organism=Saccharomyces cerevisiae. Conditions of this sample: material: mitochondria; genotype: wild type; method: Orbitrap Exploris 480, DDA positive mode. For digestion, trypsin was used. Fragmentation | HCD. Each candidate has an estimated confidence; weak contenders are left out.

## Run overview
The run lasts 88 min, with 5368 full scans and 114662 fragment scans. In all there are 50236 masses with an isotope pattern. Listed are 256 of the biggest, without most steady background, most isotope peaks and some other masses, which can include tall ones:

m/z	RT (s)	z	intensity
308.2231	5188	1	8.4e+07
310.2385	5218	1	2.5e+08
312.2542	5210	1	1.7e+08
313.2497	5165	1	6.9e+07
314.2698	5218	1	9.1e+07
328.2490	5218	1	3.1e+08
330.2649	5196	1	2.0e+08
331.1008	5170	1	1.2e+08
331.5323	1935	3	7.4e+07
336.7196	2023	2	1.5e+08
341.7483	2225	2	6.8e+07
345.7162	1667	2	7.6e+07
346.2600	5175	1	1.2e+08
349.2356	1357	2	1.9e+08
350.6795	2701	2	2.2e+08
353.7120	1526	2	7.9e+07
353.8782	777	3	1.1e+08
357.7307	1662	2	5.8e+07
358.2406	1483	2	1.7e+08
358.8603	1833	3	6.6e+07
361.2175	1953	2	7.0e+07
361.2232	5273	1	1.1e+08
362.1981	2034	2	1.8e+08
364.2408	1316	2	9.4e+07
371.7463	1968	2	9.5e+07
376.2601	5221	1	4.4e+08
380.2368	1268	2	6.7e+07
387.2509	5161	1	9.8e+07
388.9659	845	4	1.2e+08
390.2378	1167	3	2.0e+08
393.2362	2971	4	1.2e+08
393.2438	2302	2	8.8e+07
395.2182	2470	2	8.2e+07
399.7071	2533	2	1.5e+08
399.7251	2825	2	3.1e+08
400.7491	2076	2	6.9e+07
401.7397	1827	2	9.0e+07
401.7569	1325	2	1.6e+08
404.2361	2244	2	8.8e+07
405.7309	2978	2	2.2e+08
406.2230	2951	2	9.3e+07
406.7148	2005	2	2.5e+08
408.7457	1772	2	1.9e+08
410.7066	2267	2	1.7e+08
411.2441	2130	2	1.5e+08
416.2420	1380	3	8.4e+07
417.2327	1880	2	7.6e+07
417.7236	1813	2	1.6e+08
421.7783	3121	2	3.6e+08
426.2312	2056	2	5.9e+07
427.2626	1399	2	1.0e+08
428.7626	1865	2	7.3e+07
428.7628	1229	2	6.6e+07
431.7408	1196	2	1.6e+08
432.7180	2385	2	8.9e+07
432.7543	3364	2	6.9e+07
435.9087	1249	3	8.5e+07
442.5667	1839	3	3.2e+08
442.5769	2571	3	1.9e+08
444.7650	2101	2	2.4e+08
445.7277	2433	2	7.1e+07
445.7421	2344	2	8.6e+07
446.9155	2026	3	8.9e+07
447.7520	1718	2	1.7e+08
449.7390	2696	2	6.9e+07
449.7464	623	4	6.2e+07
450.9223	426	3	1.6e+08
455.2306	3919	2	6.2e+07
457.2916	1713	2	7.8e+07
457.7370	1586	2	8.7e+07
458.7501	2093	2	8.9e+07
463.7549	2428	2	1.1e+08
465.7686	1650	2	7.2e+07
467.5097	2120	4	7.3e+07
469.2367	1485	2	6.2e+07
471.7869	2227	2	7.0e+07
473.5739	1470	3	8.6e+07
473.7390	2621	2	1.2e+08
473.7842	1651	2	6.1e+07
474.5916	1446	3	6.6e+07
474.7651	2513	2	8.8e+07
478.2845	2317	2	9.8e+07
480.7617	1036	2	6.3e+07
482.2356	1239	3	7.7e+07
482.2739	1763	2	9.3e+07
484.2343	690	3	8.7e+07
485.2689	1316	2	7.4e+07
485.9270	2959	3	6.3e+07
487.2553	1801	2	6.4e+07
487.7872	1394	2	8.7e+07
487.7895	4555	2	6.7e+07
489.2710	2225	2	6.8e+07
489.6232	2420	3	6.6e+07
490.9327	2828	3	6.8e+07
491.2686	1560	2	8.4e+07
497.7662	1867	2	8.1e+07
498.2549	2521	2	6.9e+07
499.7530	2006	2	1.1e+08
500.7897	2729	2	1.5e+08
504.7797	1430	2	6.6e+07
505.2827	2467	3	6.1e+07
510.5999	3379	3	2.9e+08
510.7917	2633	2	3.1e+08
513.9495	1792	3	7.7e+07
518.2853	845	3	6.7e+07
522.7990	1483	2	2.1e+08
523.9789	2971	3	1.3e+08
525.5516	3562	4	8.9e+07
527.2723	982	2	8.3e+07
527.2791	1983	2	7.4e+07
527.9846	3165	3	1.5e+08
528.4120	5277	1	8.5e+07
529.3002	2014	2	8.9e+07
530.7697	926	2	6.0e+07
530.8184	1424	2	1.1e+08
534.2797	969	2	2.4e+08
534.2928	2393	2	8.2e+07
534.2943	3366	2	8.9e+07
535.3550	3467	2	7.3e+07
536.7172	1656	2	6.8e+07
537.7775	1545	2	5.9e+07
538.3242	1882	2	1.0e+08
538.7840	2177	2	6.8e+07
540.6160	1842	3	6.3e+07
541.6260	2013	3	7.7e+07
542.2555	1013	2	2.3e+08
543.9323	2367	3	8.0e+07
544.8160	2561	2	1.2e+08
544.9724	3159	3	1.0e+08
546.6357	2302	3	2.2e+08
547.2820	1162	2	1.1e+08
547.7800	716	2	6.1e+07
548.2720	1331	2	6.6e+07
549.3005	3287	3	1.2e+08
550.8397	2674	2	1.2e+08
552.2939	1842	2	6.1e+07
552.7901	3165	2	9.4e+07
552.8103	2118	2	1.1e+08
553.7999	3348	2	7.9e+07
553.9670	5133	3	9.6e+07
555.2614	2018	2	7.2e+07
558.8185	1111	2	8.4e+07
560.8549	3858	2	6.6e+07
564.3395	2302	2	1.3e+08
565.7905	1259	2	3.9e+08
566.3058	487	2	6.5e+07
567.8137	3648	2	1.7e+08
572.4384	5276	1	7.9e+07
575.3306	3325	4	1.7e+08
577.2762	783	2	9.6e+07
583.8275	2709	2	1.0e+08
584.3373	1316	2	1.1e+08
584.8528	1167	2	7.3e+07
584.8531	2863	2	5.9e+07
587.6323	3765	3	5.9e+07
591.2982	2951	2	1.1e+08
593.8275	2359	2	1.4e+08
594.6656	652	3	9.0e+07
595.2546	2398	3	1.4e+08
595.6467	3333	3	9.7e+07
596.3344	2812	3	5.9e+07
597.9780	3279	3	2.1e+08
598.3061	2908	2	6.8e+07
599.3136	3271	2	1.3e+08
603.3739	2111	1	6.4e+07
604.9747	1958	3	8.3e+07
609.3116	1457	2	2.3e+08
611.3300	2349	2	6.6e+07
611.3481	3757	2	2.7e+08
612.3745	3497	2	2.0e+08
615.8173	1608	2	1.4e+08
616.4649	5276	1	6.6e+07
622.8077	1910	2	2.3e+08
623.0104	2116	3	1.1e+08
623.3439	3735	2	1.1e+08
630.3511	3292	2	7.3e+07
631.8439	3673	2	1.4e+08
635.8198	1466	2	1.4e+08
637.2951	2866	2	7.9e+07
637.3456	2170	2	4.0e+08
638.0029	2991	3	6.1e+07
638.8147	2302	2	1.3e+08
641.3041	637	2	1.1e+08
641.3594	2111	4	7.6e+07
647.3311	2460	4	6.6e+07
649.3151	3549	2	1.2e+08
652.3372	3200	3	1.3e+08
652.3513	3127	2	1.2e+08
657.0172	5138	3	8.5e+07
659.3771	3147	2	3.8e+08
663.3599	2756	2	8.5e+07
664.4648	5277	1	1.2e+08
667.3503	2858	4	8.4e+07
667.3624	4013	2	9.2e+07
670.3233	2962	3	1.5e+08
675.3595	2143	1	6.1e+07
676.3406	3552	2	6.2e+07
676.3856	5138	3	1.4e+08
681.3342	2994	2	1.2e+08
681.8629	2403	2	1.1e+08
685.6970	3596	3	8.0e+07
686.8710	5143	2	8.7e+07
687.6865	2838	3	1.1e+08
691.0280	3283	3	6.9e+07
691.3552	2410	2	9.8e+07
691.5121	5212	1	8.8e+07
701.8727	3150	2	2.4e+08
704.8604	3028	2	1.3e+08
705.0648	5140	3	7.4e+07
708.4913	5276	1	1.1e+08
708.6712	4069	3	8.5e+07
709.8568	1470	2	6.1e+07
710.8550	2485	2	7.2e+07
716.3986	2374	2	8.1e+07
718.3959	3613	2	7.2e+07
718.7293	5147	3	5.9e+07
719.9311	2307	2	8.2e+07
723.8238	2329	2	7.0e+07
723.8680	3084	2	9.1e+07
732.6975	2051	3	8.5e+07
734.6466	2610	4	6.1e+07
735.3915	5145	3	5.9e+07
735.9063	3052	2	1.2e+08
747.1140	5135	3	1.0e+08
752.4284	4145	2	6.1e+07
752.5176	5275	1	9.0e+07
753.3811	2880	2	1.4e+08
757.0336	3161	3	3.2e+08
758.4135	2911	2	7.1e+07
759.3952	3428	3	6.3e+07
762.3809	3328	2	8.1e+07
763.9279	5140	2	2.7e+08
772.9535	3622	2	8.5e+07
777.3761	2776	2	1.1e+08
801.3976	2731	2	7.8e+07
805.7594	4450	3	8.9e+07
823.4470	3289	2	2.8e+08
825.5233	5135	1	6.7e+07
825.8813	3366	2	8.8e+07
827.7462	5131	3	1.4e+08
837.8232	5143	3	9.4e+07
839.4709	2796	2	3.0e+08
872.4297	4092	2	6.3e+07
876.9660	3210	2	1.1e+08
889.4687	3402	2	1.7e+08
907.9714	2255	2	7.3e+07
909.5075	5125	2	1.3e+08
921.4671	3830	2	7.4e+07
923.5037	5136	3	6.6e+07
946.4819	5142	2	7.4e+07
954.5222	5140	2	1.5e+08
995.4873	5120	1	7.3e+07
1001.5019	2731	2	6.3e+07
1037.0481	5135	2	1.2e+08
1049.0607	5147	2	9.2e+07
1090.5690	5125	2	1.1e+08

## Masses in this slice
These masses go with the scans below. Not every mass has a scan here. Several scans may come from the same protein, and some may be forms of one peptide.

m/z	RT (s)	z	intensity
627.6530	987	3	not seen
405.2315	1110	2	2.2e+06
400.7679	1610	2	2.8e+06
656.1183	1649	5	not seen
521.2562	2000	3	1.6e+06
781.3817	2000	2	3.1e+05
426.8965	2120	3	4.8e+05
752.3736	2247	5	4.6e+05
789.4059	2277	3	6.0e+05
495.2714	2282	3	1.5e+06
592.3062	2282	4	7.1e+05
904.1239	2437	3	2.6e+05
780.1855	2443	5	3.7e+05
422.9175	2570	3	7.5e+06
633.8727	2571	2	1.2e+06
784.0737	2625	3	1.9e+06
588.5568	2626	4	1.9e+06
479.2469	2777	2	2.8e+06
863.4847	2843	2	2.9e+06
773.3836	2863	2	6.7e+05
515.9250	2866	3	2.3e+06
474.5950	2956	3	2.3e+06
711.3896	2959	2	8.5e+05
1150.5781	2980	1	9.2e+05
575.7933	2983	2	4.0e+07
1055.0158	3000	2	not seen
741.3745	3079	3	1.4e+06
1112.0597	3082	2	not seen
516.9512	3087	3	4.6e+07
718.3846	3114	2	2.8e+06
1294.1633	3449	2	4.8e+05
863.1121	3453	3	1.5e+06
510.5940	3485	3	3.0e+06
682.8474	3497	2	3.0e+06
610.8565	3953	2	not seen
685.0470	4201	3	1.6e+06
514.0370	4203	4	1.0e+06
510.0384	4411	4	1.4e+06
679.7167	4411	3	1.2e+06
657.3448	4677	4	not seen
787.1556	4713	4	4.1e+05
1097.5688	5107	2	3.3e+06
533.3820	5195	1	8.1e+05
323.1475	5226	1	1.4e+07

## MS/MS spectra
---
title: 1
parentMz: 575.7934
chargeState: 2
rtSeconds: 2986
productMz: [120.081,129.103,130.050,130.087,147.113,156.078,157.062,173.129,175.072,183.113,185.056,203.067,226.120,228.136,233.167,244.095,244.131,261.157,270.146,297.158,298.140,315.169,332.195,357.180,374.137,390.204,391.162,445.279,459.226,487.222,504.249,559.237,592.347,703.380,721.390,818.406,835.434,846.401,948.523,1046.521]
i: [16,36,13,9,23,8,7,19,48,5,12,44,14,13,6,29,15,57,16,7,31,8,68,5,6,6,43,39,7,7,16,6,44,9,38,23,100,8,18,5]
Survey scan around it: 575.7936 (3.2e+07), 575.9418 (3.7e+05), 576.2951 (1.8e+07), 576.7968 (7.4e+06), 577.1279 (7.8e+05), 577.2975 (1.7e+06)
Sequence: DSINEFLANK
Certainty: 99%
Competing matches: -
Ions assigned: 120.081 (Imm-F), 129.103 (y1-H2O), 130.087 (y1-NH3), 147.113 (y1), 175.072 (a2), 185.056 (b2-H2O), 203.067 (b2), 228.136 (int(IN)), 244.095 (int(NE)), 244.131 (y2-NH3), 261.157 (y2), 298.140 (b3-H2O), 315.169 (y3-NH3), 332.195 (y3), 357.180 (int(INE)), 390.204 (int(EFL)), 391.162 (int(NEF)), 445.279 (y4), 504.249 (int(INEF)), 559.237 (b5), 592.347 (y5), 703.380 (y6-H2O), 721.390 (y6), 818.406 (y7-NH3), 835.434 (y7), 948.523 (y8)

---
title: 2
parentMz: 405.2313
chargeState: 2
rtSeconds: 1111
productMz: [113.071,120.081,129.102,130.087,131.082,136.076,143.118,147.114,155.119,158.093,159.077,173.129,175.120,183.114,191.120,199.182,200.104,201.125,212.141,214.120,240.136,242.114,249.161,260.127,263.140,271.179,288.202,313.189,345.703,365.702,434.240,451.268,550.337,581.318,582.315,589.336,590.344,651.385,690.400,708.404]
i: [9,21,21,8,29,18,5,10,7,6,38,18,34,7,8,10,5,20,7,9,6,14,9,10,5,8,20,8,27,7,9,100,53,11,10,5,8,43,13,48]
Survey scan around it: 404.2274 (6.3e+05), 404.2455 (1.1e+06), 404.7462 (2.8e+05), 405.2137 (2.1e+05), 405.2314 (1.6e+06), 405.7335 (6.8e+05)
Sequence: TGTVYLR
Certainty: 99%
Competing matches: -
Ions assigned: 131.082 (a2), 136.076 (Imm-Y), 158.093 (y1-NH3), 159.077 (b2), 173.129 (int(TV-CO)), 175.120 (y1), 183.114 (int(TV-H2O)), 201.125 (int(TV)), 242.114 (b3-H2O), 260.127 (b3), 263.140 (int(VY)), 271.179 (y2-NH3), 288.202 (y2), 345.703 (y6-H2O(2+)), 434.240 (y3-NH3), 451.268 (y3), 550.337 (y4), 651.385 (y5), 690.400 (y6-H2O), 708.404 (y6)

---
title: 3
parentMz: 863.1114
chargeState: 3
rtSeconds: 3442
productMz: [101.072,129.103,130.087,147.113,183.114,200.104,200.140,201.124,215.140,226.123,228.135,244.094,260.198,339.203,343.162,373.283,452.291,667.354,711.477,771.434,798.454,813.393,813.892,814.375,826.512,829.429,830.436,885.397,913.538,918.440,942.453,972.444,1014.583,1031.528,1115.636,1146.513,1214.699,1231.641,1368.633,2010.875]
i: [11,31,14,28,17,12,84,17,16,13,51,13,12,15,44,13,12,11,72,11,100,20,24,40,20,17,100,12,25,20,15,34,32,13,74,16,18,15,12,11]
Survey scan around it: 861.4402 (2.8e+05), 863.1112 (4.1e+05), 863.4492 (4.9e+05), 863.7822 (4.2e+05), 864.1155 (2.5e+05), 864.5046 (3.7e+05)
Sequence: NIDLTQEQTSNEVTTSDPQLLLK
Certainty: 99%
Competing matches: -
Ions assigned: 101.072 (Imm-Q), 129.103 (y1-H2O), 130.087 (y1-NH3), 147.113 (y1), 183.114 (int(VT-H2O)), 200.140 (a2), 201.124 (int(VT)), 215.140 (int(LT)), 228.135 (b2), 244.094 (int(NE)), 260.198 (y2), 339.203 (int(PQL)), 343.162 (b3), 373.283 (y3), 452.291 (int(PQLL)), 711.477 (y6), 826.512 (y7), 913.538 (y8), 942.453 (b8), 1014.583 (y9), 1115.636 (y10), 1214.699 (y11)

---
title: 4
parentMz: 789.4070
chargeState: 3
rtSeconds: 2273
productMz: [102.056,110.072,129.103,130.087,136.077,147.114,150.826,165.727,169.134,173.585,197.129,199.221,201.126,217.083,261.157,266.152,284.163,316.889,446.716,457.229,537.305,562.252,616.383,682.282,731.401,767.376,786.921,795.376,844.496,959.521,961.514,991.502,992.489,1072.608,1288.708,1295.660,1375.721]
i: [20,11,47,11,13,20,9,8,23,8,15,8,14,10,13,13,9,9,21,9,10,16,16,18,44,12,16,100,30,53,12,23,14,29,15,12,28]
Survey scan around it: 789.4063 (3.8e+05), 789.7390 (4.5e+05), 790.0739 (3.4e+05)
Sequence: KYM[Oxidation]DQLPVSSELDIDQNVKK
Certainty: 99%
Competing matches: -
Ions assigned: 102.056 (Imm-E), 129.103 (y1-H2O), 130.087 (y1-NH3), 136.077 (Imm-Y), 147.114 (y1), 169.134 (int(PV-CO)), 197.129 (int(PV)), 217.083 (int(SE)), 266.152 (int(PVS-H2O)), 284.163 (int(PVS)), 446.716 (b7(2+)), 457.229 (int(LDID)), 616.383 (y5), 682.282 (b5), 731.401 (y6), 767.376 (a6), 795.376 (b6), 844.496 (y7), 959.521 (y8), 991.502 (b8), 1072.608 (y9), 1375.721 (y12)

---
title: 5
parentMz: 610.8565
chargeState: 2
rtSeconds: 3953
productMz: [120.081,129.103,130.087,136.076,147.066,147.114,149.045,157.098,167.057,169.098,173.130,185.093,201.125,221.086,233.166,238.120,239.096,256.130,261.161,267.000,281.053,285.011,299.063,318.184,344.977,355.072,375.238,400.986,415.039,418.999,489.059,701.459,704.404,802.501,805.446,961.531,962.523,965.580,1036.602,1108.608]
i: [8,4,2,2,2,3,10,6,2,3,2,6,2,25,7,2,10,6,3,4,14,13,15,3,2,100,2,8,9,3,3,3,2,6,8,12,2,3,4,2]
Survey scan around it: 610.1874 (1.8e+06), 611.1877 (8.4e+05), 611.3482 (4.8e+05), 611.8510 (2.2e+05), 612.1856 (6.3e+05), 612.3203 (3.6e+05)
Sequence: SPAYTAAVSLLK
Certainty: 75%
Competing matches: -
Ions assigned: 129.103 (y1-H2O), 130.087 (y1-NH3), 136.076 (Imm-Y), 147.114 (y1), 157.098 (a2), 185.093 (b2), 238.120 (b3-H2O), 256.130 (b3), 701.459 (y7), 802.501 (y8), 965.580 (y9), 1036.602 (y10)

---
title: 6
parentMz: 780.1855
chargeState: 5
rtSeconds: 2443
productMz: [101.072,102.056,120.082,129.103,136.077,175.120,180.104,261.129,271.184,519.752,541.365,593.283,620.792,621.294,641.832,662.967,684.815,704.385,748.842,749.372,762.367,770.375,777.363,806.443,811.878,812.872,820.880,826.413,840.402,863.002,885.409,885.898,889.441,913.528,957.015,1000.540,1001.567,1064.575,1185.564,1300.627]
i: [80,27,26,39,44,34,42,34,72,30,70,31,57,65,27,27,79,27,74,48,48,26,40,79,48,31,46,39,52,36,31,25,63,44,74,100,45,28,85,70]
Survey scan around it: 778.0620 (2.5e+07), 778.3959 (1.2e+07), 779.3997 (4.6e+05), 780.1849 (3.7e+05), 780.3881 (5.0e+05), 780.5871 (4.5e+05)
Sequence: [Gln->pyro-Glu]-QLQAQHHPDMAQQGSEQSSTLNQAYHTLKDPLRR
Certainty: 90%
Competing matches: -
Ions assigned: 101.072 (Imm-Q), 102.056 (Imm-E), 136.077 (Imm-Y), 175.120 (y1), 271.184 (y4(2+)), 519.752 (b9(2+)), 541.365 (y4), 620.792 (b11(2+)), 621.294 (b11(2+) 13C), 684.815 (b12(2+)), 748.842 (b13(2+)), 777.363 (b14(2+)), 806.443 (y13(2+)), 811.878 (b15-H2O(2+)), 820.880 (b15(2+)), 826.413 (b7), 863.002 (y14(2+)), 885.409 (b16(2+)), 913.528 (y15(2+)), 957.015 (y16(2+)), 1000.540 (y17(2+)), 1064.575 (y18(2+))

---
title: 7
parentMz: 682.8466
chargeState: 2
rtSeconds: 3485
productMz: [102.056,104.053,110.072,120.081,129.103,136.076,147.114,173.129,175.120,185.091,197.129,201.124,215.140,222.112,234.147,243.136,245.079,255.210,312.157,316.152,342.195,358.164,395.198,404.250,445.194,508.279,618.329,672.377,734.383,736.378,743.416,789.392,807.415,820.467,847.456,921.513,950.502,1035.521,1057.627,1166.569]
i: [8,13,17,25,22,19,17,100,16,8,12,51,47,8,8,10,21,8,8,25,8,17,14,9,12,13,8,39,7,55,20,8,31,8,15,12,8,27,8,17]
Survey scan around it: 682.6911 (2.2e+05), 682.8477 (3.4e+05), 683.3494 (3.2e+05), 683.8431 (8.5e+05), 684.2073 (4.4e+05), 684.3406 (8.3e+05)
Sequence: SLDELAPLMM[Oxidation]TK
Certainty: 95%
Competing matches: -
Ions assigned: 102.056 (Imm-E), 104.053 (Imm-M), 129.103 (y1-H2O), 147.114 (y1), 173.129 (a2), 201.124 (b2), 215.140 (int(EL-CO)), 243.136 (int(EL)), 245.079 (int(DE)), 316.152 (b3), 358.164 (int(LDE)), 395.198 (y3), 445.194 (b4), 672.377 (y6-CH4SO), 736.378 (y6), 743.416 (y7-CH4SO), 807.415 (y7)

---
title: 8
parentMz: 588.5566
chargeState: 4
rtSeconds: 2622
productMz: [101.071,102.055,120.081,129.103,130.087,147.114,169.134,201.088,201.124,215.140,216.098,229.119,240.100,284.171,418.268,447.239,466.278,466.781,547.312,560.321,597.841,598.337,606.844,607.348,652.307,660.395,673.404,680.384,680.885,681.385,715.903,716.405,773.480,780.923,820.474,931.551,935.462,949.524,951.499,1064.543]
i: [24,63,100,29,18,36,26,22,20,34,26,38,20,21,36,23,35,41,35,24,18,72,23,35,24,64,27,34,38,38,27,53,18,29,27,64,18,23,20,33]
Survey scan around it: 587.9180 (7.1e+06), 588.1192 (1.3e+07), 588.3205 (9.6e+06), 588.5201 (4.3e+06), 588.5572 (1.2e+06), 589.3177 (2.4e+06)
Sequence: unknown

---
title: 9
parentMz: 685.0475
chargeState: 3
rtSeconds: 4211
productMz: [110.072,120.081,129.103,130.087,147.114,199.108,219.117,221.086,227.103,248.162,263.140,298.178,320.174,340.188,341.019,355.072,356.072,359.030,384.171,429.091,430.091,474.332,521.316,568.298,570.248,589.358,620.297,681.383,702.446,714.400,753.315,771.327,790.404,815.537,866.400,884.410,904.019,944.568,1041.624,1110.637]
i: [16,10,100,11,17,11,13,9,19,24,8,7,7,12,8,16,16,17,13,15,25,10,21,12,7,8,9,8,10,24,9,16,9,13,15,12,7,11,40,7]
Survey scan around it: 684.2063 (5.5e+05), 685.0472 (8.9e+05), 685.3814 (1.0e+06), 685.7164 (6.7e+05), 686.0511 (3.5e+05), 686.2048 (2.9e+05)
Sequence: M[Oxidation]VHWNSIKPEIIDLLTK
Certainty: 99%
Competing matches: -
Ions assigned: 110.072 (Imm-H), 129.103 (y1-H2O), 130.087 (y1-NH3), 147.114 (y1), 199.108 (int(PE-CO)), 219.117 (a2), 227.103 (int(PE)), 248.162 (y2), 320.174 (b3-CH4SO), 340.188 (int(PEI)), 384.171 (b3), 474.332 (y4), 521.316 (y9(2+)), 568.298 (int(PEIID)), 570.248 (b4), 589.358 (y5), 620.297 (b5-CH4SO), 681.383 (int(PEIIDL)), 702.446 (y6), 753.315 (b6-H2O), 771.327 (b6), 790.404 (b13(2+)), 866.400 (b7-H2O), 884.410 (b7), 904.019 (y15(2+)), 944.568 (y8), 1041.624 (y9)

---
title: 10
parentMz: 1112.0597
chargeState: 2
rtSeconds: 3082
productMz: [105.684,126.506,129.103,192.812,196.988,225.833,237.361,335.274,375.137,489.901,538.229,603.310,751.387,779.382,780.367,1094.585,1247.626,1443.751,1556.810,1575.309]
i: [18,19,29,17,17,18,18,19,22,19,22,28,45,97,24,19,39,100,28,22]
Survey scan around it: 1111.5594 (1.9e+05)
Sequence: KYMDQLPVSSELDIDQNVK as its M+1 isotope
Certainty: 90%
Competing matches: -
Ions assigned: 129.103 (y1-H2O), 375.137 (int(MDQ)), 538.229 (b4), 603.310 (y5), 751.387 (a6), 779.382 (b6), 1247.626 (y11), 1443.751 (y13), 1556.810 (y14)

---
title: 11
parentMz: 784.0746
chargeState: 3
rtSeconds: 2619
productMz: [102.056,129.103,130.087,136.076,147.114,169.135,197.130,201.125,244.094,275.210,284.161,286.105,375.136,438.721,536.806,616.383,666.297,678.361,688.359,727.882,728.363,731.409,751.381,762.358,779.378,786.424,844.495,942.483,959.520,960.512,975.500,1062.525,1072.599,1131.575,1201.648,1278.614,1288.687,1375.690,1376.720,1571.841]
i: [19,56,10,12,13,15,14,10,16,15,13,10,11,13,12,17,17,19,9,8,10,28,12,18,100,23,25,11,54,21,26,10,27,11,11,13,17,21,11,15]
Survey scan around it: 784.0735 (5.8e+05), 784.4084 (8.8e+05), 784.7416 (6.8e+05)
Compared with scan 4, the neutral mass is about 16.00 Da lighter. Recurring here: scan 4's y1, y5, y6, y7, y8 and y9. Moved by the same mass, divided by the ion's charge: that scan's b5 to 666.297, b6 to 779.378, b7(2+) to 438.721, b8 to 975.500.
Sequence: KYMDQLPVSSELDIDQNVKK
Certainty: 99%
Competing matches: -
Ions assigned: 102.056 (Imm-E), 129.103 (y1-H2O), 130.087 (y1-NH3), 136.076 (Imm-Y), 147.114 (y1), 169.135 (int(PV-CO)), 197.130 (int(PV)), 244.094 (int(DQ)), 275.210 (y2), 284.161 (int(PVS)), 375.136 (int(MDQ)), 438.721 (b7(2+)), 536.806 (y9(2+)), 616.383 (y5), 666.297 (b5), 688.359 (y12(2+)), 731.409 (y6), 751.381 (a6), 762.358 (b6-NH3), 779.378 (b6), 786.424 (y14(2+)), 844.495 (y7), 942.483 (y8-NH3), 959.520 (y8), 975.500 (b8), 1062.525 (b9), 1072.599 (y9), 1201.648 (y10), 1278.614 (b11), 1288.687 (y11), 1571.841 (y14)

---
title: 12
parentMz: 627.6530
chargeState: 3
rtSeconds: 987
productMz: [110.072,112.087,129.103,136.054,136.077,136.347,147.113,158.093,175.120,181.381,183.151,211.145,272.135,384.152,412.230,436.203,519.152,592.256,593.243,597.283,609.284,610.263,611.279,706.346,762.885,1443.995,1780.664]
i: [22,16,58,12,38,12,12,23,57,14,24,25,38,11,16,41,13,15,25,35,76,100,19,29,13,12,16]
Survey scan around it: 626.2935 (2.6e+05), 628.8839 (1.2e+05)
Sequence: unassigned

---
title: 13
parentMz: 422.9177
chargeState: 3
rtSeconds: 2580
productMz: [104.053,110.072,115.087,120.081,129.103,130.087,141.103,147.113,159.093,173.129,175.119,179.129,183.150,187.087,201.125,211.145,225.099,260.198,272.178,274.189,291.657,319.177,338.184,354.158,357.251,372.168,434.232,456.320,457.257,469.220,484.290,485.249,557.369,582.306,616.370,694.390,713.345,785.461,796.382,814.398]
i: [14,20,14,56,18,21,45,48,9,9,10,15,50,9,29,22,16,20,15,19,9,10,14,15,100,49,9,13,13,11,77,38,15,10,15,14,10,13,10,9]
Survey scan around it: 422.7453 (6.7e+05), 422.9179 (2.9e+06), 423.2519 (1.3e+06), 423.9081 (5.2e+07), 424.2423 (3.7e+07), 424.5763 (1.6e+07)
Sequence: LWPTLRPEVR
Certainty: 90%
Competing matches: -
Ions assigned: 159.093 (Imm-W), 175.119 (y1), 272.178 (a2), 274.189 (y2), 484.290 (y8(2+))

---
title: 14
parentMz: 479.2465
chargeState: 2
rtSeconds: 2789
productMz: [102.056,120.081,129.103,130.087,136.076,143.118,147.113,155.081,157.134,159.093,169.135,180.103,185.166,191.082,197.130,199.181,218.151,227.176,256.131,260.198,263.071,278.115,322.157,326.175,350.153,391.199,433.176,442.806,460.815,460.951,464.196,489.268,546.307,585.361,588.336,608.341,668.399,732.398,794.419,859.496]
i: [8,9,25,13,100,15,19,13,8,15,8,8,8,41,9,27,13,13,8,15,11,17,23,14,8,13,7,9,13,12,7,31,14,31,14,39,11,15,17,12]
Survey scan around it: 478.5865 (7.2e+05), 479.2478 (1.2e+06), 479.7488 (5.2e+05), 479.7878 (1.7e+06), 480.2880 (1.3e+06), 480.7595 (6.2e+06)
Sequence: YWYNLAK
Certainty: 98%
Competing matches: -
Ions assigned: 129.103 (y1-H2O), 130.087 (y1-NH3), 136.076 (Imm-Y), 147.113 (y1), 159.093 (Imm-W), 218.151 (y2), 322.157 (a2), 350.153 (b2), 391.199 (int(YNL)), 464.196 (int(WYN)), 608.341 (y5), 794.419 (y6)

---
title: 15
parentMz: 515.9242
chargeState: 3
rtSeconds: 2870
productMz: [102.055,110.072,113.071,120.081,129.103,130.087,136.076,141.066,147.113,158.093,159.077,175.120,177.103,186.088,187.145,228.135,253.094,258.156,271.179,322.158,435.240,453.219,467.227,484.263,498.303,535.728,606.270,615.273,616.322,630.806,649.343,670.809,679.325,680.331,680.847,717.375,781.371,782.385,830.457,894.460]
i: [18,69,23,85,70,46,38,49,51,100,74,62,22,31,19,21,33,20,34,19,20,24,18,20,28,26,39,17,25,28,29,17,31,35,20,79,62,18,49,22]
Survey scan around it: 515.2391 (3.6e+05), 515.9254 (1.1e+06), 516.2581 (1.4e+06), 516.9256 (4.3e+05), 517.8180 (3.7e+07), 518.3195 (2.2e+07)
Sequence: NATLDHITNMIM[Oxidation]R
Certainty: 98%
Competing matches: -
Ions assigned: 110.072 (Imm-H), 158.093 (a2), 175.120 (y1), 186.088 (b2), 258.156 (y2-CH4SO), 322.158 (y2), 435.240 (y3), 467.227 (int(TLDH)), 680.331 (y5), 680.847 (y11(2+)), 717.375 (y6-CH4SO), 781.371 (y6), 830.457 (y7-CH4SO), 894.460 (y7)

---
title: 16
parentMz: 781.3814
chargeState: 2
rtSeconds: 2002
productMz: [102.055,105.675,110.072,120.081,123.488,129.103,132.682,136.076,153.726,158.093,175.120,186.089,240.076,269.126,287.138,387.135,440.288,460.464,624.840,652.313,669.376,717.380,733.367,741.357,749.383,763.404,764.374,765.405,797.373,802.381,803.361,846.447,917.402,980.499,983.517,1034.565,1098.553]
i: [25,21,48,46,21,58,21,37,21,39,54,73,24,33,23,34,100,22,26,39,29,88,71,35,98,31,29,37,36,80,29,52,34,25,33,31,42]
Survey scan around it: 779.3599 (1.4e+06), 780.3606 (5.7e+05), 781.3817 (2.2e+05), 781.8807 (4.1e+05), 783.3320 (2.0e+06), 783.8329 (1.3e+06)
Compared with scan 15, this peptide measures about 16.00 Da heavier. The peaks in common include that scan's b2 and y1. Moved by the same mass: scan 15's y6 to 797.373.
Sequence: NATLDHITNM[Oxidation]IM[Oxidation]R
Certainty: 99%
Competing matches: -
Ions assigned: 110.072 (Imm-H), 158.093 (a2), 175.120 (y1), 186.089 (b2), 269.126 (b3-H2O), 287.138 (b3), 652.313 (b6), 749.383 (precursor-CH4SO(2+)), 765.405 (b7), 797.373 (y6), 980.499 (b9), 983.517 (y8-CH4SO), 1098.553 (y9-CH4SO)

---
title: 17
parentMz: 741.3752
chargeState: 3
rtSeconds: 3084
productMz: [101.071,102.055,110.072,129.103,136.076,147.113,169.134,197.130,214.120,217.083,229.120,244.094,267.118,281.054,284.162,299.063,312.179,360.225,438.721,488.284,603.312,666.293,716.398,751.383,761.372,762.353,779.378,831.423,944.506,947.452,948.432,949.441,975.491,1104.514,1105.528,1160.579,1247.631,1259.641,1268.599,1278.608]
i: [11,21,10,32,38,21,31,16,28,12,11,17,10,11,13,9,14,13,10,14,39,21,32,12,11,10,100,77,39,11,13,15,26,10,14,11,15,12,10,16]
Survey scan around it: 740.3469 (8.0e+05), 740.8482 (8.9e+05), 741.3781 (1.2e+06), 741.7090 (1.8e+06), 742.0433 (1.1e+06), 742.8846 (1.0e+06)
Relative to scan 11, the neutral mass is about 128.10 Da lighter. Shared peaks include scan 11's b5, b6, b7(2+), b8, b11 and y1. Moved by the same mass: that scan's y5 to 488.284 (y4 here), y6 to 603.312 (y5 here), y7 to 716.398 (y6 here), y8 to 831.423 (y7 here), y9 to 944.506 (y8 here).
Sequence: KYMDQLPVSSELDIDQNVK
Certainty: 99%
Competing matches: -
Ions assigned: 101.071 (Imm-Q), 102.055 (Imm-E), 129.103 (y1-H2O), 136.076 (Imm-Y), 147.113 (y1), 169.134 (int(PV-CO)), 197.130 (int(PV)), 214.120 (int(NV)), 217.083 (int(SE)), 229.120 (int(LD)), 244.094 (int(DQ)), 284.162 (int(PVS)), 360.225 (y3), 438.721 (b7(2+)), 488.284 (y4), 603.312 (y5), 666.293 (b5), 716.398 (y6), 751.383 (a6), 761.372 (b6-H2O), 762.353 (b6-NH3), 779.378 (b6), 831.423 (y7), 944.506 (y8), 975.491 (b8), 1160.579 (y10), 1278.608 (b11)

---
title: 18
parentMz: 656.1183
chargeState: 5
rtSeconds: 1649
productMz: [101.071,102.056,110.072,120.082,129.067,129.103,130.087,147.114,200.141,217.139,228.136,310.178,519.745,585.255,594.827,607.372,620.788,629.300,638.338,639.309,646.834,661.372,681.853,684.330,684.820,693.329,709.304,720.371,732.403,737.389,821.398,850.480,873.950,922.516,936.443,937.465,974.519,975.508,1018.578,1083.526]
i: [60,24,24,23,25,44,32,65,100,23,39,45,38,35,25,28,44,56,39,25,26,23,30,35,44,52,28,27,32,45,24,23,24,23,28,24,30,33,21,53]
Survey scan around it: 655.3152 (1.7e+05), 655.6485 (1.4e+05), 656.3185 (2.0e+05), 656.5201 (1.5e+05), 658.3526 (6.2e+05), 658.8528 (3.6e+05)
Sequence: QLQAQHHPDMAQQGSEQSSTLNQAYHTLK
Certainty: 90%
Competing matches: -
Ions assigned: 101.071 (a1), 102.056 (Imm-E), 110.072 (Imm-H), 129.103 (y1-H2O), 130.087 (y1-NH3), 147.114 (y1), 200.141 (int(LN-CO)), 228.136 (int(LN)), 519.745 (b9-NH3(2+)), 594.827 (y10(2+)), 620.788 (b11-NH3(2+)), 629.300 (b11(2+)), 638.338 (y11(2+)), 661.372 (y5), 681.853 (y12(2+)), 684.330 (b12-H2O(2+)), 684.820 (b12-NH3(2+)), 693.329 (b12(2+)), 732.403 (y6), 937.465 (y17-H2O(2+)), 974.519 (y8)

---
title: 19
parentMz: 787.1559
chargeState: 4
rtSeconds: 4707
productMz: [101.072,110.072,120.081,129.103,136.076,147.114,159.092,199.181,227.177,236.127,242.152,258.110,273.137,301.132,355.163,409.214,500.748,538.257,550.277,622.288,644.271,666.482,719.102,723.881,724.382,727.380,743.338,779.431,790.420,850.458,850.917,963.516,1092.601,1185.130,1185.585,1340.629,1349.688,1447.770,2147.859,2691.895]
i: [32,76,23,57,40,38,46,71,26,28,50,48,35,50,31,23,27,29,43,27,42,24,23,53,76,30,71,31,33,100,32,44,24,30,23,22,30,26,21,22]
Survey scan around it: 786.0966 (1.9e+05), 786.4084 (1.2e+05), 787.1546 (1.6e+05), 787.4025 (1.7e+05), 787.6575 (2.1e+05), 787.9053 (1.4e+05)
Sequence: HYVDEVKEVIQIMDPEQEIALKEFDK
Certainty: 99%
Competing matches: -
Ions assigned: 101.072 (Imm-Q), 110.072 (Imm-H), 120.081 (Imm-F), 129.103 (y1-H2O), 136.076 (Imm-Y), 147.114 (y1), 242.152 (int(IQ)), 258.110 (int(EQ)), 273.137 (a2), 301.132 (b2), 355.163 (int(PEQ)), 409.214 (y3), 500.748 (b8(2+)), 538.257 (y4), 550.277 (b9(2+)), 644.271 (b5), 723.881 (y12(2+)), 724.382 (y12(2+) 13C), 727.380 (b12(2+)), 743.338 (b6), 779.431 (y6), 850.458 (y7), 1092.601 (y9), 1349.688 (y11)

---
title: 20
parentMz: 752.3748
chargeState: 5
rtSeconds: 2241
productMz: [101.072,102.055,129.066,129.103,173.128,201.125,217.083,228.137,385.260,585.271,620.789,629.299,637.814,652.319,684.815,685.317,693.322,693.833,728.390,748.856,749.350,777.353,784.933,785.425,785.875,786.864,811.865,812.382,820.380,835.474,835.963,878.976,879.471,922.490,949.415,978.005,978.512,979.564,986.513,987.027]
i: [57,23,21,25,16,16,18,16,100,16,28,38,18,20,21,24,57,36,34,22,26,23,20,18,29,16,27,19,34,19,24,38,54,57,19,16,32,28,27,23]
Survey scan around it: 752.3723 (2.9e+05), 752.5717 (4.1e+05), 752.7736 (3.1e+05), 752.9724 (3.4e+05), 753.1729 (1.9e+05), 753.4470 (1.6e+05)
Compared with scan 18, this peptide measures about 481.28 Da heavier. The peaks in common include scan 18's b11(2+) and b12(2+). Shifted by that mass, divided by the ion's charge: that scan's y11(2+) to 878.976 (y15(2+) here), y12(2+) to 922.490 (y16(2+) here).
Sequence: QLQAQHHPDMAQQGSEQSSTLNQAYHTLKDPLR
Certainty: 90%
Competing matches: -
Ions assigned: 101.072 (a1), 102.055 (Imm-E), 217.083 (int(SE)), 228.137 (int(LN)), 385.260 (y3), 585.271 (b10-NH3(2+)), 620.789 (b11-NH3(2+)), 629.299 (b11(2+)), 684.815 (b12-NH3(2+)), 685.317 (b12-NH3(2+) 13C), 693.322 (b12(2+)), 728.390 (y12(2+)), 777.353 (b14-NH3(2+)), 784.933 (y13(2+)), 785.875 (b14(2+)), 820.380 (b15-H2O(2+)), 878.976 (y15(2+)), 879.471 (y15(2+) 13C), 922.490 (y16(2+)), 949.415 (b17-NH3(2+)), 978.005 (y17-NH3(2+)), 978.512 (y17-NH3(2+) 13C), 979.564 (y8), 986.513 (y17(2+))

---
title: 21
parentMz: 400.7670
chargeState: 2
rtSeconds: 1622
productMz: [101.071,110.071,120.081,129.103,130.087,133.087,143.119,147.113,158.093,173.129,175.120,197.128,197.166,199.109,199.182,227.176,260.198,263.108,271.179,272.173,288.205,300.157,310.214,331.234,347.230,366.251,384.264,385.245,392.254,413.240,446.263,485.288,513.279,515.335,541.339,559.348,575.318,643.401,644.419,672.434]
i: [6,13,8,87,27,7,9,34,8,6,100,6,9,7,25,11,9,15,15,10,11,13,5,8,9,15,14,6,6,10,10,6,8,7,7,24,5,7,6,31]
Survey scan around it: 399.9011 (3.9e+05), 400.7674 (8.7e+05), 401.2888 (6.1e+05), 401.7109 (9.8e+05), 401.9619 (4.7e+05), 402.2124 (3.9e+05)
Sequence: KLLDALK
Certainty: 99%
Competing matches: -
Ions assigned: 129.103 (y1-H2O), 130.087 (y1-NH3), 147.113 (y1), 260.198 (y2), 300.157 (int(LDA)), 331.234 (y3), 392.254 (precursor-NH3(2+)), 413.240 (int(LLDA)), 446.263 (y4), 541.339 (b5), 559.348 (y5), 672.434 (y6)

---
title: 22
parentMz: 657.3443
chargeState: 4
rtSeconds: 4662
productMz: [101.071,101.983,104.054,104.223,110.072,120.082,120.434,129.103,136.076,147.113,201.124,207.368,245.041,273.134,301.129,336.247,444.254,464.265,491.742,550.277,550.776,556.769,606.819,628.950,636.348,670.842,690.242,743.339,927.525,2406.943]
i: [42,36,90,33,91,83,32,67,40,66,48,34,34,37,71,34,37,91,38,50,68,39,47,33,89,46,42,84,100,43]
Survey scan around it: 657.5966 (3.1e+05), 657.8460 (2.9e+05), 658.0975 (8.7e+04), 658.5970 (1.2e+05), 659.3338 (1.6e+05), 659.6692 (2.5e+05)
Compared with scan 19, this peptide measures about 519.25 Da lighter. Shared peaks include scan 19's b2, b6, b9(2+) and y1. Moved by the same mass, divided by the ion's charge: scan 19's y12(2+) to 464.265 (y8(2+) here).
Sequence: HYVDEVKEVIQIMDPEQEIALK
Certainty: 90%
Competing matches: -
Ions assigned: 101.071 (Imm-Q), 104.054 (Imm-M), 110.072 (Imm-H), 129.103 (y1-H2O), 136.076 (Imm-Y), 147.113 (y1), 273.134 (a2), 301.129 (b2), 464.265 (y8(2+)), 491.742 (b8-H2O(2+)), 550.277 (b9(2+)), 550.776 (b9(2+) 13C), 606.819 (b10(2+)), 670.842 (b11(2+)), 743.339 (b6), 927.525 (y8)

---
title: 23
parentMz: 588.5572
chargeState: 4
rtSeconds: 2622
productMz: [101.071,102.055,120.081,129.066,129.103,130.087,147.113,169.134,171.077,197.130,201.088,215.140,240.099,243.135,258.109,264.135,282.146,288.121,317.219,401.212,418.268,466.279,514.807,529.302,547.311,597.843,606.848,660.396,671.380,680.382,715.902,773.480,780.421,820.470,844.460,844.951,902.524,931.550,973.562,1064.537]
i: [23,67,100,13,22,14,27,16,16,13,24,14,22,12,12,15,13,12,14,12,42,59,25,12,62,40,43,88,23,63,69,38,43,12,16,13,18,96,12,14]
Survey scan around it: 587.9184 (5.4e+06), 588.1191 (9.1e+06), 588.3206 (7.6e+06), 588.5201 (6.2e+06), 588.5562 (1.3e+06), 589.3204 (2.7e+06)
Sequence: unassigned

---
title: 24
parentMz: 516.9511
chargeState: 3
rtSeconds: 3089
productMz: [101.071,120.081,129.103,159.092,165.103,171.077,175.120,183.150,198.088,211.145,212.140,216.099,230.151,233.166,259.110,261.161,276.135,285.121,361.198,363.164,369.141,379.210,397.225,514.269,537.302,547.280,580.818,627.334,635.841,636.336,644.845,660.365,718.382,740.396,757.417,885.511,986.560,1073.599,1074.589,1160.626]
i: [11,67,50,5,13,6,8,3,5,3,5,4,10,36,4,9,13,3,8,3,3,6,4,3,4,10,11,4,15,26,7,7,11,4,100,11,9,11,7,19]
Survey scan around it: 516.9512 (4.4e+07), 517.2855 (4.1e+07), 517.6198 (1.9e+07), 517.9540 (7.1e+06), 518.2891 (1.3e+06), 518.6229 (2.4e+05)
Sequence: IFQSSTKPLWWR
Certainty: 99%
Competing matches: -
Ions assigned: 101.071 (Imm-Q), 120.081 (Imm-F), 159.092 (Imm-W), 175.120 (y1), 183.150 (int(PL-CO)), 198.088 (int(QS-H2O)), 211.145 (int(PL)), 212.140 (int(TK-H2O)), 216.099 (int(QS)), 230.151 (int(TK)), 233.166 (a2), 261.161 (b2), 276.135 (int(FQ)), 361.198 (y2), 379.210 (y5(2+)), 397.225 (int(PLW)), 537.302 (y8(2+)), 547.280 (y3), 580.818 (y9(2+)), 635.841 (y10-H2O(2+)), 636.336 (y10-NH3(2+)), 644.845 (y10(2+)), 660.365 (y4), 718.382 (y11(2+)), 740.396 (y5-NH3), 757.417 (y5), 885.511 (y6), 986.560 (y7), 1073.599 (y8), 1160.626 (y9)

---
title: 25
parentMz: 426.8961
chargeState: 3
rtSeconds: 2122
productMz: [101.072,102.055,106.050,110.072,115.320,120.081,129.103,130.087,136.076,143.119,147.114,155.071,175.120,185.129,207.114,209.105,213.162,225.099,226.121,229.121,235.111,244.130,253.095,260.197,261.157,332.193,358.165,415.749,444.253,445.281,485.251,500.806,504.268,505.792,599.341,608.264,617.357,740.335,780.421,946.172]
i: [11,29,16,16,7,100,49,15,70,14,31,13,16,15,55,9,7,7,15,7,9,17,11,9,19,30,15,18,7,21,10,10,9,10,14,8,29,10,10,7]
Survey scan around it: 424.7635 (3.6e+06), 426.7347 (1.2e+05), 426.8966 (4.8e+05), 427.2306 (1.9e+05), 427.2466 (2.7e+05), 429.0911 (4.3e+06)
Relative to scan 1, this peptide measures about 128.09 Da heavier. Shared peaks include that scan's y1, y2, y3 and y4.
Sequence: KDSINEFLANK
Certainty: 99%
Competing matches: -
Ions assigned: 102.055 (Imm-E), 120.081 (Imm-F), 129.103 (y1-H2O), 130.087 (y1-NH3), 147.114 (y1), 226.121 (b2-H2O), 244.130 (b2), 261.157 (y2), 332.193 (y3), 444.253 (b4), 445.281 (y4)

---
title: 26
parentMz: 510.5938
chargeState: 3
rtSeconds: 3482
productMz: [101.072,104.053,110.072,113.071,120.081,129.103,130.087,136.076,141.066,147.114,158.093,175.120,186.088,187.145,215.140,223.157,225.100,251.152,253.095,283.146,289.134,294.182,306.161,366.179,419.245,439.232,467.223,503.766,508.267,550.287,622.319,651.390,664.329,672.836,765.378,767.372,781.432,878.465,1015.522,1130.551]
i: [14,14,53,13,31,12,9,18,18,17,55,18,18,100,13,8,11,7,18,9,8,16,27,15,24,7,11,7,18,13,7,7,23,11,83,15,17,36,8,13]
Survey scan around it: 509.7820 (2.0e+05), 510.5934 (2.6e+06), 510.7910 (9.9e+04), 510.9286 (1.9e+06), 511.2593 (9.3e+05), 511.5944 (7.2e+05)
Compared with scan 15, this peptide measures about 15.99 Da lighter. The peaks in common include scan 15's b2 and y1. Moved by the same mass, divided by the ion's charge: that scan's y2 to 306.161, y3 to 419.245, y5 to 664.329, y7 to 878.465, y11(2+) to 672.836.
Sequence: NATLDHITNMIMR
Certainty: 99%
Competing matches: -
Ions assigned: 104.053 (Imm-M), 110.072 (Imm-H), 158.093 (a2), 175.120 (y1), 186.088 (b2), 187.145 (int(TL-CO)), 215.140 (int(TL)), 223.157 (int(HI-CO)), 225.100 (int(DH-CO)), 251.152 (int(HI)), 253.095 (int(DH)), 289.134 (y2-NH3), 306.161 (y2), 366.179 (int(LDH)), 419.245 (y3), 467.223 (int(TLDH)), 508.267 (y8(2+)), 550.287 (y4), 622.319 (y10(2+)), 664.329 (y5), 672.836 (y11(2+)), 878.465 (y7), 1015.522 (y8), 1130.551 (y9)

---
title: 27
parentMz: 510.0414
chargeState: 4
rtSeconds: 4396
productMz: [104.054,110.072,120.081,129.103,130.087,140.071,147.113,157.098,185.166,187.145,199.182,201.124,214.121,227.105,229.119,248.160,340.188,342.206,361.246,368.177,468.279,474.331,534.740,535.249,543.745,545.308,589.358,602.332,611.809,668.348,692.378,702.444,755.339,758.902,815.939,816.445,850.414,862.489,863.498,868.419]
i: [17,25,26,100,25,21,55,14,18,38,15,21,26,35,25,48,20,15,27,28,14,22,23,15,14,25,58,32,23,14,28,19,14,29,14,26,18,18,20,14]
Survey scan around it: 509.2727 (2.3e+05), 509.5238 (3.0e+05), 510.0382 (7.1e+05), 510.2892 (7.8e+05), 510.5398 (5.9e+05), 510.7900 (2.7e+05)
Relative to scan 9, this peptide measures about 15.98 Da lighter. Shared peaks include that scan's y1, y2, y4, y5 and y6. Shifted by that mass: that scan's b3 to 368.177, b6 to 755.339, b7 to 868.419.
Sequence: MVHWNSIKPEIIDLLTK
Certainty: 90%
Competing matches: -
Ions assigned: 104.054 (Imm-M), 110.072 (Imm-H), 129.103 (y1-H2O), 130.087 (y1-NH3), 147.113 (y1), 248.160 (y2), 340.188 (int(PEI)), 342.206 (int(IID)), 361.246 (y3), 368.177 (b3), 474.331 (y4), 589.358 (y5), 611.809 (b10(2+)), 668.348 (b11(2+)), 702.444 (y6), 755.339 (b6), 850.414 (b7-H2O), 868.419 (b7)

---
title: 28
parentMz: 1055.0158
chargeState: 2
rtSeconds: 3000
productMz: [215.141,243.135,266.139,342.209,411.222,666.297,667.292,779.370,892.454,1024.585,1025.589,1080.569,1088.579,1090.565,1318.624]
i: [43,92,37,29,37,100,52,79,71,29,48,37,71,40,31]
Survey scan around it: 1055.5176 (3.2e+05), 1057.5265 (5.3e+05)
Sequence: EIVSEYANDPVLLGNM[Oxidation]NSK
Certainty: 90%
Competing matches: -
Ions assigned: 215.141 (a2), 243.135 (b2), 342.209 (b3), 411.222 (b4-H2O), 666.297 (y6), 779.370 (y7), 892.454 (y8), 1024.585 (y10-CH4SO), 1088.579 (y10)

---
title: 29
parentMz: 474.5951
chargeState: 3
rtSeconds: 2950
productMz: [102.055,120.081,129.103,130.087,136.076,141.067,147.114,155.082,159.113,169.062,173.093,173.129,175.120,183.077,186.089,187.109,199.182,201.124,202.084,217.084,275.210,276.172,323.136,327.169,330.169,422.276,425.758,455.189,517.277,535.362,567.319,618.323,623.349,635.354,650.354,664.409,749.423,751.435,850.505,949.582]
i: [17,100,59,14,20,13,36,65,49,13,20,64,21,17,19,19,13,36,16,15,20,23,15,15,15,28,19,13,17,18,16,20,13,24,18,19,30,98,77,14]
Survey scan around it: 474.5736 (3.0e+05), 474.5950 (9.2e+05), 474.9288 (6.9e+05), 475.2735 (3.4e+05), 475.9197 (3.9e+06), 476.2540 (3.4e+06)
Sequence: EAANSVVSEIFKK
Certainty: 99%
Competing matches: -
Ions assigned: 102.055 (a1), 120.081 (Imm-F), 129.103 (y1-H2O), 130.087 (y1-NH3), 147.114 (y1), 159.113 (int(SV-CO)), 173.093 (a2), 183.077 (b2-H2O), 186.089 (int(AN)), 187.109 (int(SV)), 202.084 (int(NS)), 217.084 (int(SE)), 275.210 (y2), 276.172 (int(FK)), 330.169 (int(SEI)), 422.276 (y3), 425.758 (y7(2+)), 455.189 (b5-H2O), 535.362 (y4), 567.319 (y10-NH3(2+)), 664.409 (y5), 751.435 (y6), 850.505 (y7), 949.582 (y8)

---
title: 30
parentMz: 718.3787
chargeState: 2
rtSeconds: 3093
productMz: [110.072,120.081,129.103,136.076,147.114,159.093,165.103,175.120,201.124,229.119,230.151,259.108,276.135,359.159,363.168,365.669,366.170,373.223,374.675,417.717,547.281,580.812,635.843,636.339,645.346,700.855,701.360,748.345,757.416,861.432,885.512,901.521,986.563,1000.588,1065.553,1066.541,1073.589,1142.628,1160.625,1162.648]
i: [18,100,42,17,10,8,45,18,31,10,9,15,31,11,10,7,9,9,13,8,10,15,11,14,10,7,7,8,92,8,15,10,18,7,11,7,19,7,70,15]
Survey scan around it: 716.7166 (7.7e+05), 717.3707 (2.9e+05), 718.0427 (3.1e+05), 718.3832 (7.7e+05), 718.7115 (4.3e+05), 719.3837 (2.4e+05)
Compared with scan 24, the neutral mass is about 113.09 Da lighter. The peaks in common include scan 24's y1, y3, y5, y6, y7, y8, y9 and y9(2+).
Sequence: FQSSTKPLWWR
Certainty: 99%
Competing matches: -
Ions assigned: 120.081 (Imm-F), 159.093 (Imm-W), 175.120 (y1), 230.151 (int(TK)), 259.108 (b2-NH3), 276.135 (b2), 363.168 (b3), 547.281 (y3), 580.812 (y9(2+)), 635.843 (y10-H2O(2+)), 636.339 (y10-NH3(2+)), 757.416 (y5), 885.512 (y6), 986.563 (y7), 1073.589 (y8), 1142.628 (y9-H2O), 1160.625 (y9)

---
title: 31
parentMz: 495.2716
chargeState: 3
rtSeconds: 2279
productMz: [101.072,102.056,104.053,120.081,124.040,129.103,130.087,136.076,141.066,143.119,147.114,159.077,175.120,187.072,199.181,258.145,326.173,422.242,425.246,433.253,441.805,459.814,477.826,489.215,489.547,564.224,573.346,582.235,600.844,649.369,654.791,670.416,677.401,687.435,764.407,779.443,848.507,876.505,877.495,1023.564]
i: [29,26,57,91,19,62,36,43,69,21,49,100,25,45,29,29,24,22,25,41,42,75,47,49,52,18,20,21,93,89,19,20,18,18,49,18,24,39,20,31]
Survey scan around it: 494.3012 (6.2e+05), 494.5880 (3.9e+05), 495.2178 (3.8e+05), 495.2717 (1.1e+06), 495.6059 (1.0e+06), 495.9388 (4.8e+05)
Sequence: GEPPRLPESVFQK
Certainty: 90%
Competing matches: -
Ions assigned: 101.072 (Imm-Q), 102.056 (Imm-E), 120.081 (Imm-F), 129.103 (y1-H2O), 130.087 (y1-NH3), 147.114 (y1), 159.077 (a2), 187.072 (b2), 258.145 (y2-NH3), 422.242 (y3), 600.844 (y10(2+)), 649.369 (y11(2+))

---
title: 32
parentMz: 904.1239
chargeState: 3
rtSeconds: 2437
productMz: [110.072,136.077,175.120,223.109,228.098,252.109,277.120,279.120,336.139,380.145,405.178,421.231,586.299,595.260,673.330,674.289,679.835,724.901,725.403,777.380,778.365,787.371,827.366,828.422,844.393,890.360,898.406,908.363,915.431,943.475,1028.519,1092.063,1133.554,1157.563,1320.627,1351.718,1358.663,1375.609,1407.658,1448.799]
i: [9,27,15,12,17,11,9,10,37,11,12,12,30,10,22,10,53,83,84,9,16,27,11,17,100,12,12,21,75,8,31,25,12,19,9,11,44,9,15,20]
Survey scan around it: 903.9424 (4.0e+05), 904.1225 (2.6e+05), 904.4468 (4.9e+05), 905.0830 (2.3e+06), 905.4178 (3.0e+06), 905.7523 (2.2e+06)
Sequence: LYHNPSLPAQSIQDTRDDELLER
Certainty: 60%
Competing matches: -
Ions assigned: 110.072 (Imm-H), 136.077 (Imm-Y), 175.120 (y1), 943.475 (y16(2+)), 1028.519 (y8-NH3), 1092.063 (y19(2+))

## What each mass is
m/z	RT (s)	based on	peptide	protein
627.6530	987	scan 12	not assigned	-
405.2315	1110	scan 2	TGTVYLR	NFU1
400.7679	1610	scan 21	KLLDALK	AIM41
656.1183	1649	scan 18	QLQAQHHPDMAQQGSEQSSTLNQAYHTLK	JAC1
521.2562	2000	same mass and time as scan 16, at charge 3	NATLDHITNM[Oxidation]IM[Oxidation]R	RSM7
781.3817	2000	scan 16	NATLDHITNM[Oxidation]IM[Oxidation]R	RSM7
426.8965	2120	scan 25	KDSINEFLANK	AIM41
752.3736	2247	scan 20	QLQAQHHPDMAQQGSEQSSTLNQAYHTLKDPLR	JAC1
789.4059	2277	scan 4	KYM[Oxidation]DQLPVSSELDIDQNVKK	AIM41
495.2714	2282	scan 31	GEPPRLPESVFQK	AIM23
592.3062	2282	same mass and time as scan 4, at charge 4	KYM[Oxidation]DQLPVSSELDIDQNVKK	AIM41
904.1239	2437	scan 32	LYHNPSLPAQSIQDTRDDELLER (uncertain)	JEN1, if the peptide is right
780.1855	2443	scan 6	[Gln->pyro-Glu]-QLQAQHHPDMAQQGSEQSSTLNQAYHTLKDPLRR	JAC1
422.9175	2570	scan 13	LWPTLRPEVR	MTC3
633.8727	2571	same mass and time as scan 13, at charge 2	LWPTLRPEVR	MTC3
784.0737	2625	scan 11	KYMDQLPVSSELDIDQNVKK	AIM41
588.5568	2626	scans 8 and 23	not assigned	-
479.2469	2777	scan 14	YWYNLAK	JAC1
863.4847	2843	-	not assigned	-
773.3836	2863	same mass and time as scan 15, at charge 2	NATLDHITNMIM[Oxidation]R	RSM7
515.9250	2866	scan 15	NATLDHITNMIM[Oxidation]R	RSM7
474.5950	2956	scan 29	EAANSVVSEIFKK	AIM23
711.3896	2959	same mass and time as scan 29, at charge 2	EAANSVVSEIFKK	AIM23
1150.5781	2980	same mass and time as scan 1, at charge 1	DSINEFLANK	AIM41
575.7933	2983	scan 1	DSINEFLANK	AIM41
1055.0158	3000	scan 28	EIVSEYANDPVLLGNM[Oxidation]NSK	AIM23
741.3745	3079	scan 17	KYMDQLPVSSELDIDQNVK	AIM41
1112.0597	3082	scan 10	KYMDQLPVSSELDIDQNVK as its M+1 isotope	AIM41
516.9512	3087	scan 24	IFQSSTKPLWWR	COX7
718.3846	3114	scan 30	FQSSTKPLWWR	COX7
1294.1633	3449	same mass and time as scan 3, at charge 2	NIDLTQEQTSNEVTTSDPQLLLK	JAC1
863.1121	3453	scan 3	NIDLTQEQTSNEVTTSDPQLLLK	JAC1
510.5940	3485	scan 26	NATLDHITNMIMR	RSM7
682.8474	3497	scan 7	SLDELAPLMM[Oxidation]TK	RSM7
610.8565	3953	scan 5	SPAYTAAVSLLK (uncertain)	AIM41, if the peptide is right
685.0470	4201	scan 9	M[Oxidation]VHWNSIKPEIIDLLTK	NFU1
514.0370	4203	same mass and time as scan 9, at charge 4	M[Oxidation]VHWNSIKPEIIDLLTK	NFU1
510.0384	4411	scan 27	MVHWNSIKPEIIDLLTK	NFU1
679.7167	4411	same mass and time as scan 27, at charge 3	MVHWNSIKPEIIDLLTK	NFU1
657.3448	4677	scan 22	HYVDEVKEVIQIMDPEQEIALK	NFU1
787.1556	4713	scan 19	HYVDEVKEVIQIMDPEQEIALKEFDK	NFU1
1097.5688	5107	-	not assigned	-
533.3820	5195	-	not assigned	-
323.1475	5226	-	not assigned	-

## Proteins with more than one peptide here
- Scans 1, 4, 10, 11, 17, 21 and 25: 5 peptides of Altered inheritance of mitochondria protein 41, mitochondrial (AIM41, Q12032). These scans cover residues 87-97 and 114-139 of its 185 residues. Scan 5 may belong here too.
- Scans 2, 9, 19, 22 and 27: 4 peptides of NifU-like protein, mitochondrial (NFU1, P32860). These scans cover residues 96-112, 185-191 and 216-241 of its 256 residues.
- Scans 3, 6, 14, 18 and 20: 5 peptides of J-type co-chaperone JAC1, mitochondrial (JAC1, P53193). These scans cover residues 42-75, 85-107 and 163-169 of its 184 residues.
- Scans 7, 15, 16 and 26: 2 peptides of Small ribosomal subunit protein uS7m (RSM7, P47150). These scans cover residues 111-123 and 156-167 of its 247 residues.
- Scans 24 and 30: 2 peptides of Cytochrome c oxidase subunit 7, mitochondrial (COX7, P10174). These scans cover residues 11-22 of its 60 residues.
- Scans 28, 29 and 31: 3 peptides of Altered inheritance of mitochondria protein 23, mitochondrial (AIM23, P47015). These scans cover residues 102-114, 272-284 and 294-312 of its 356 residues.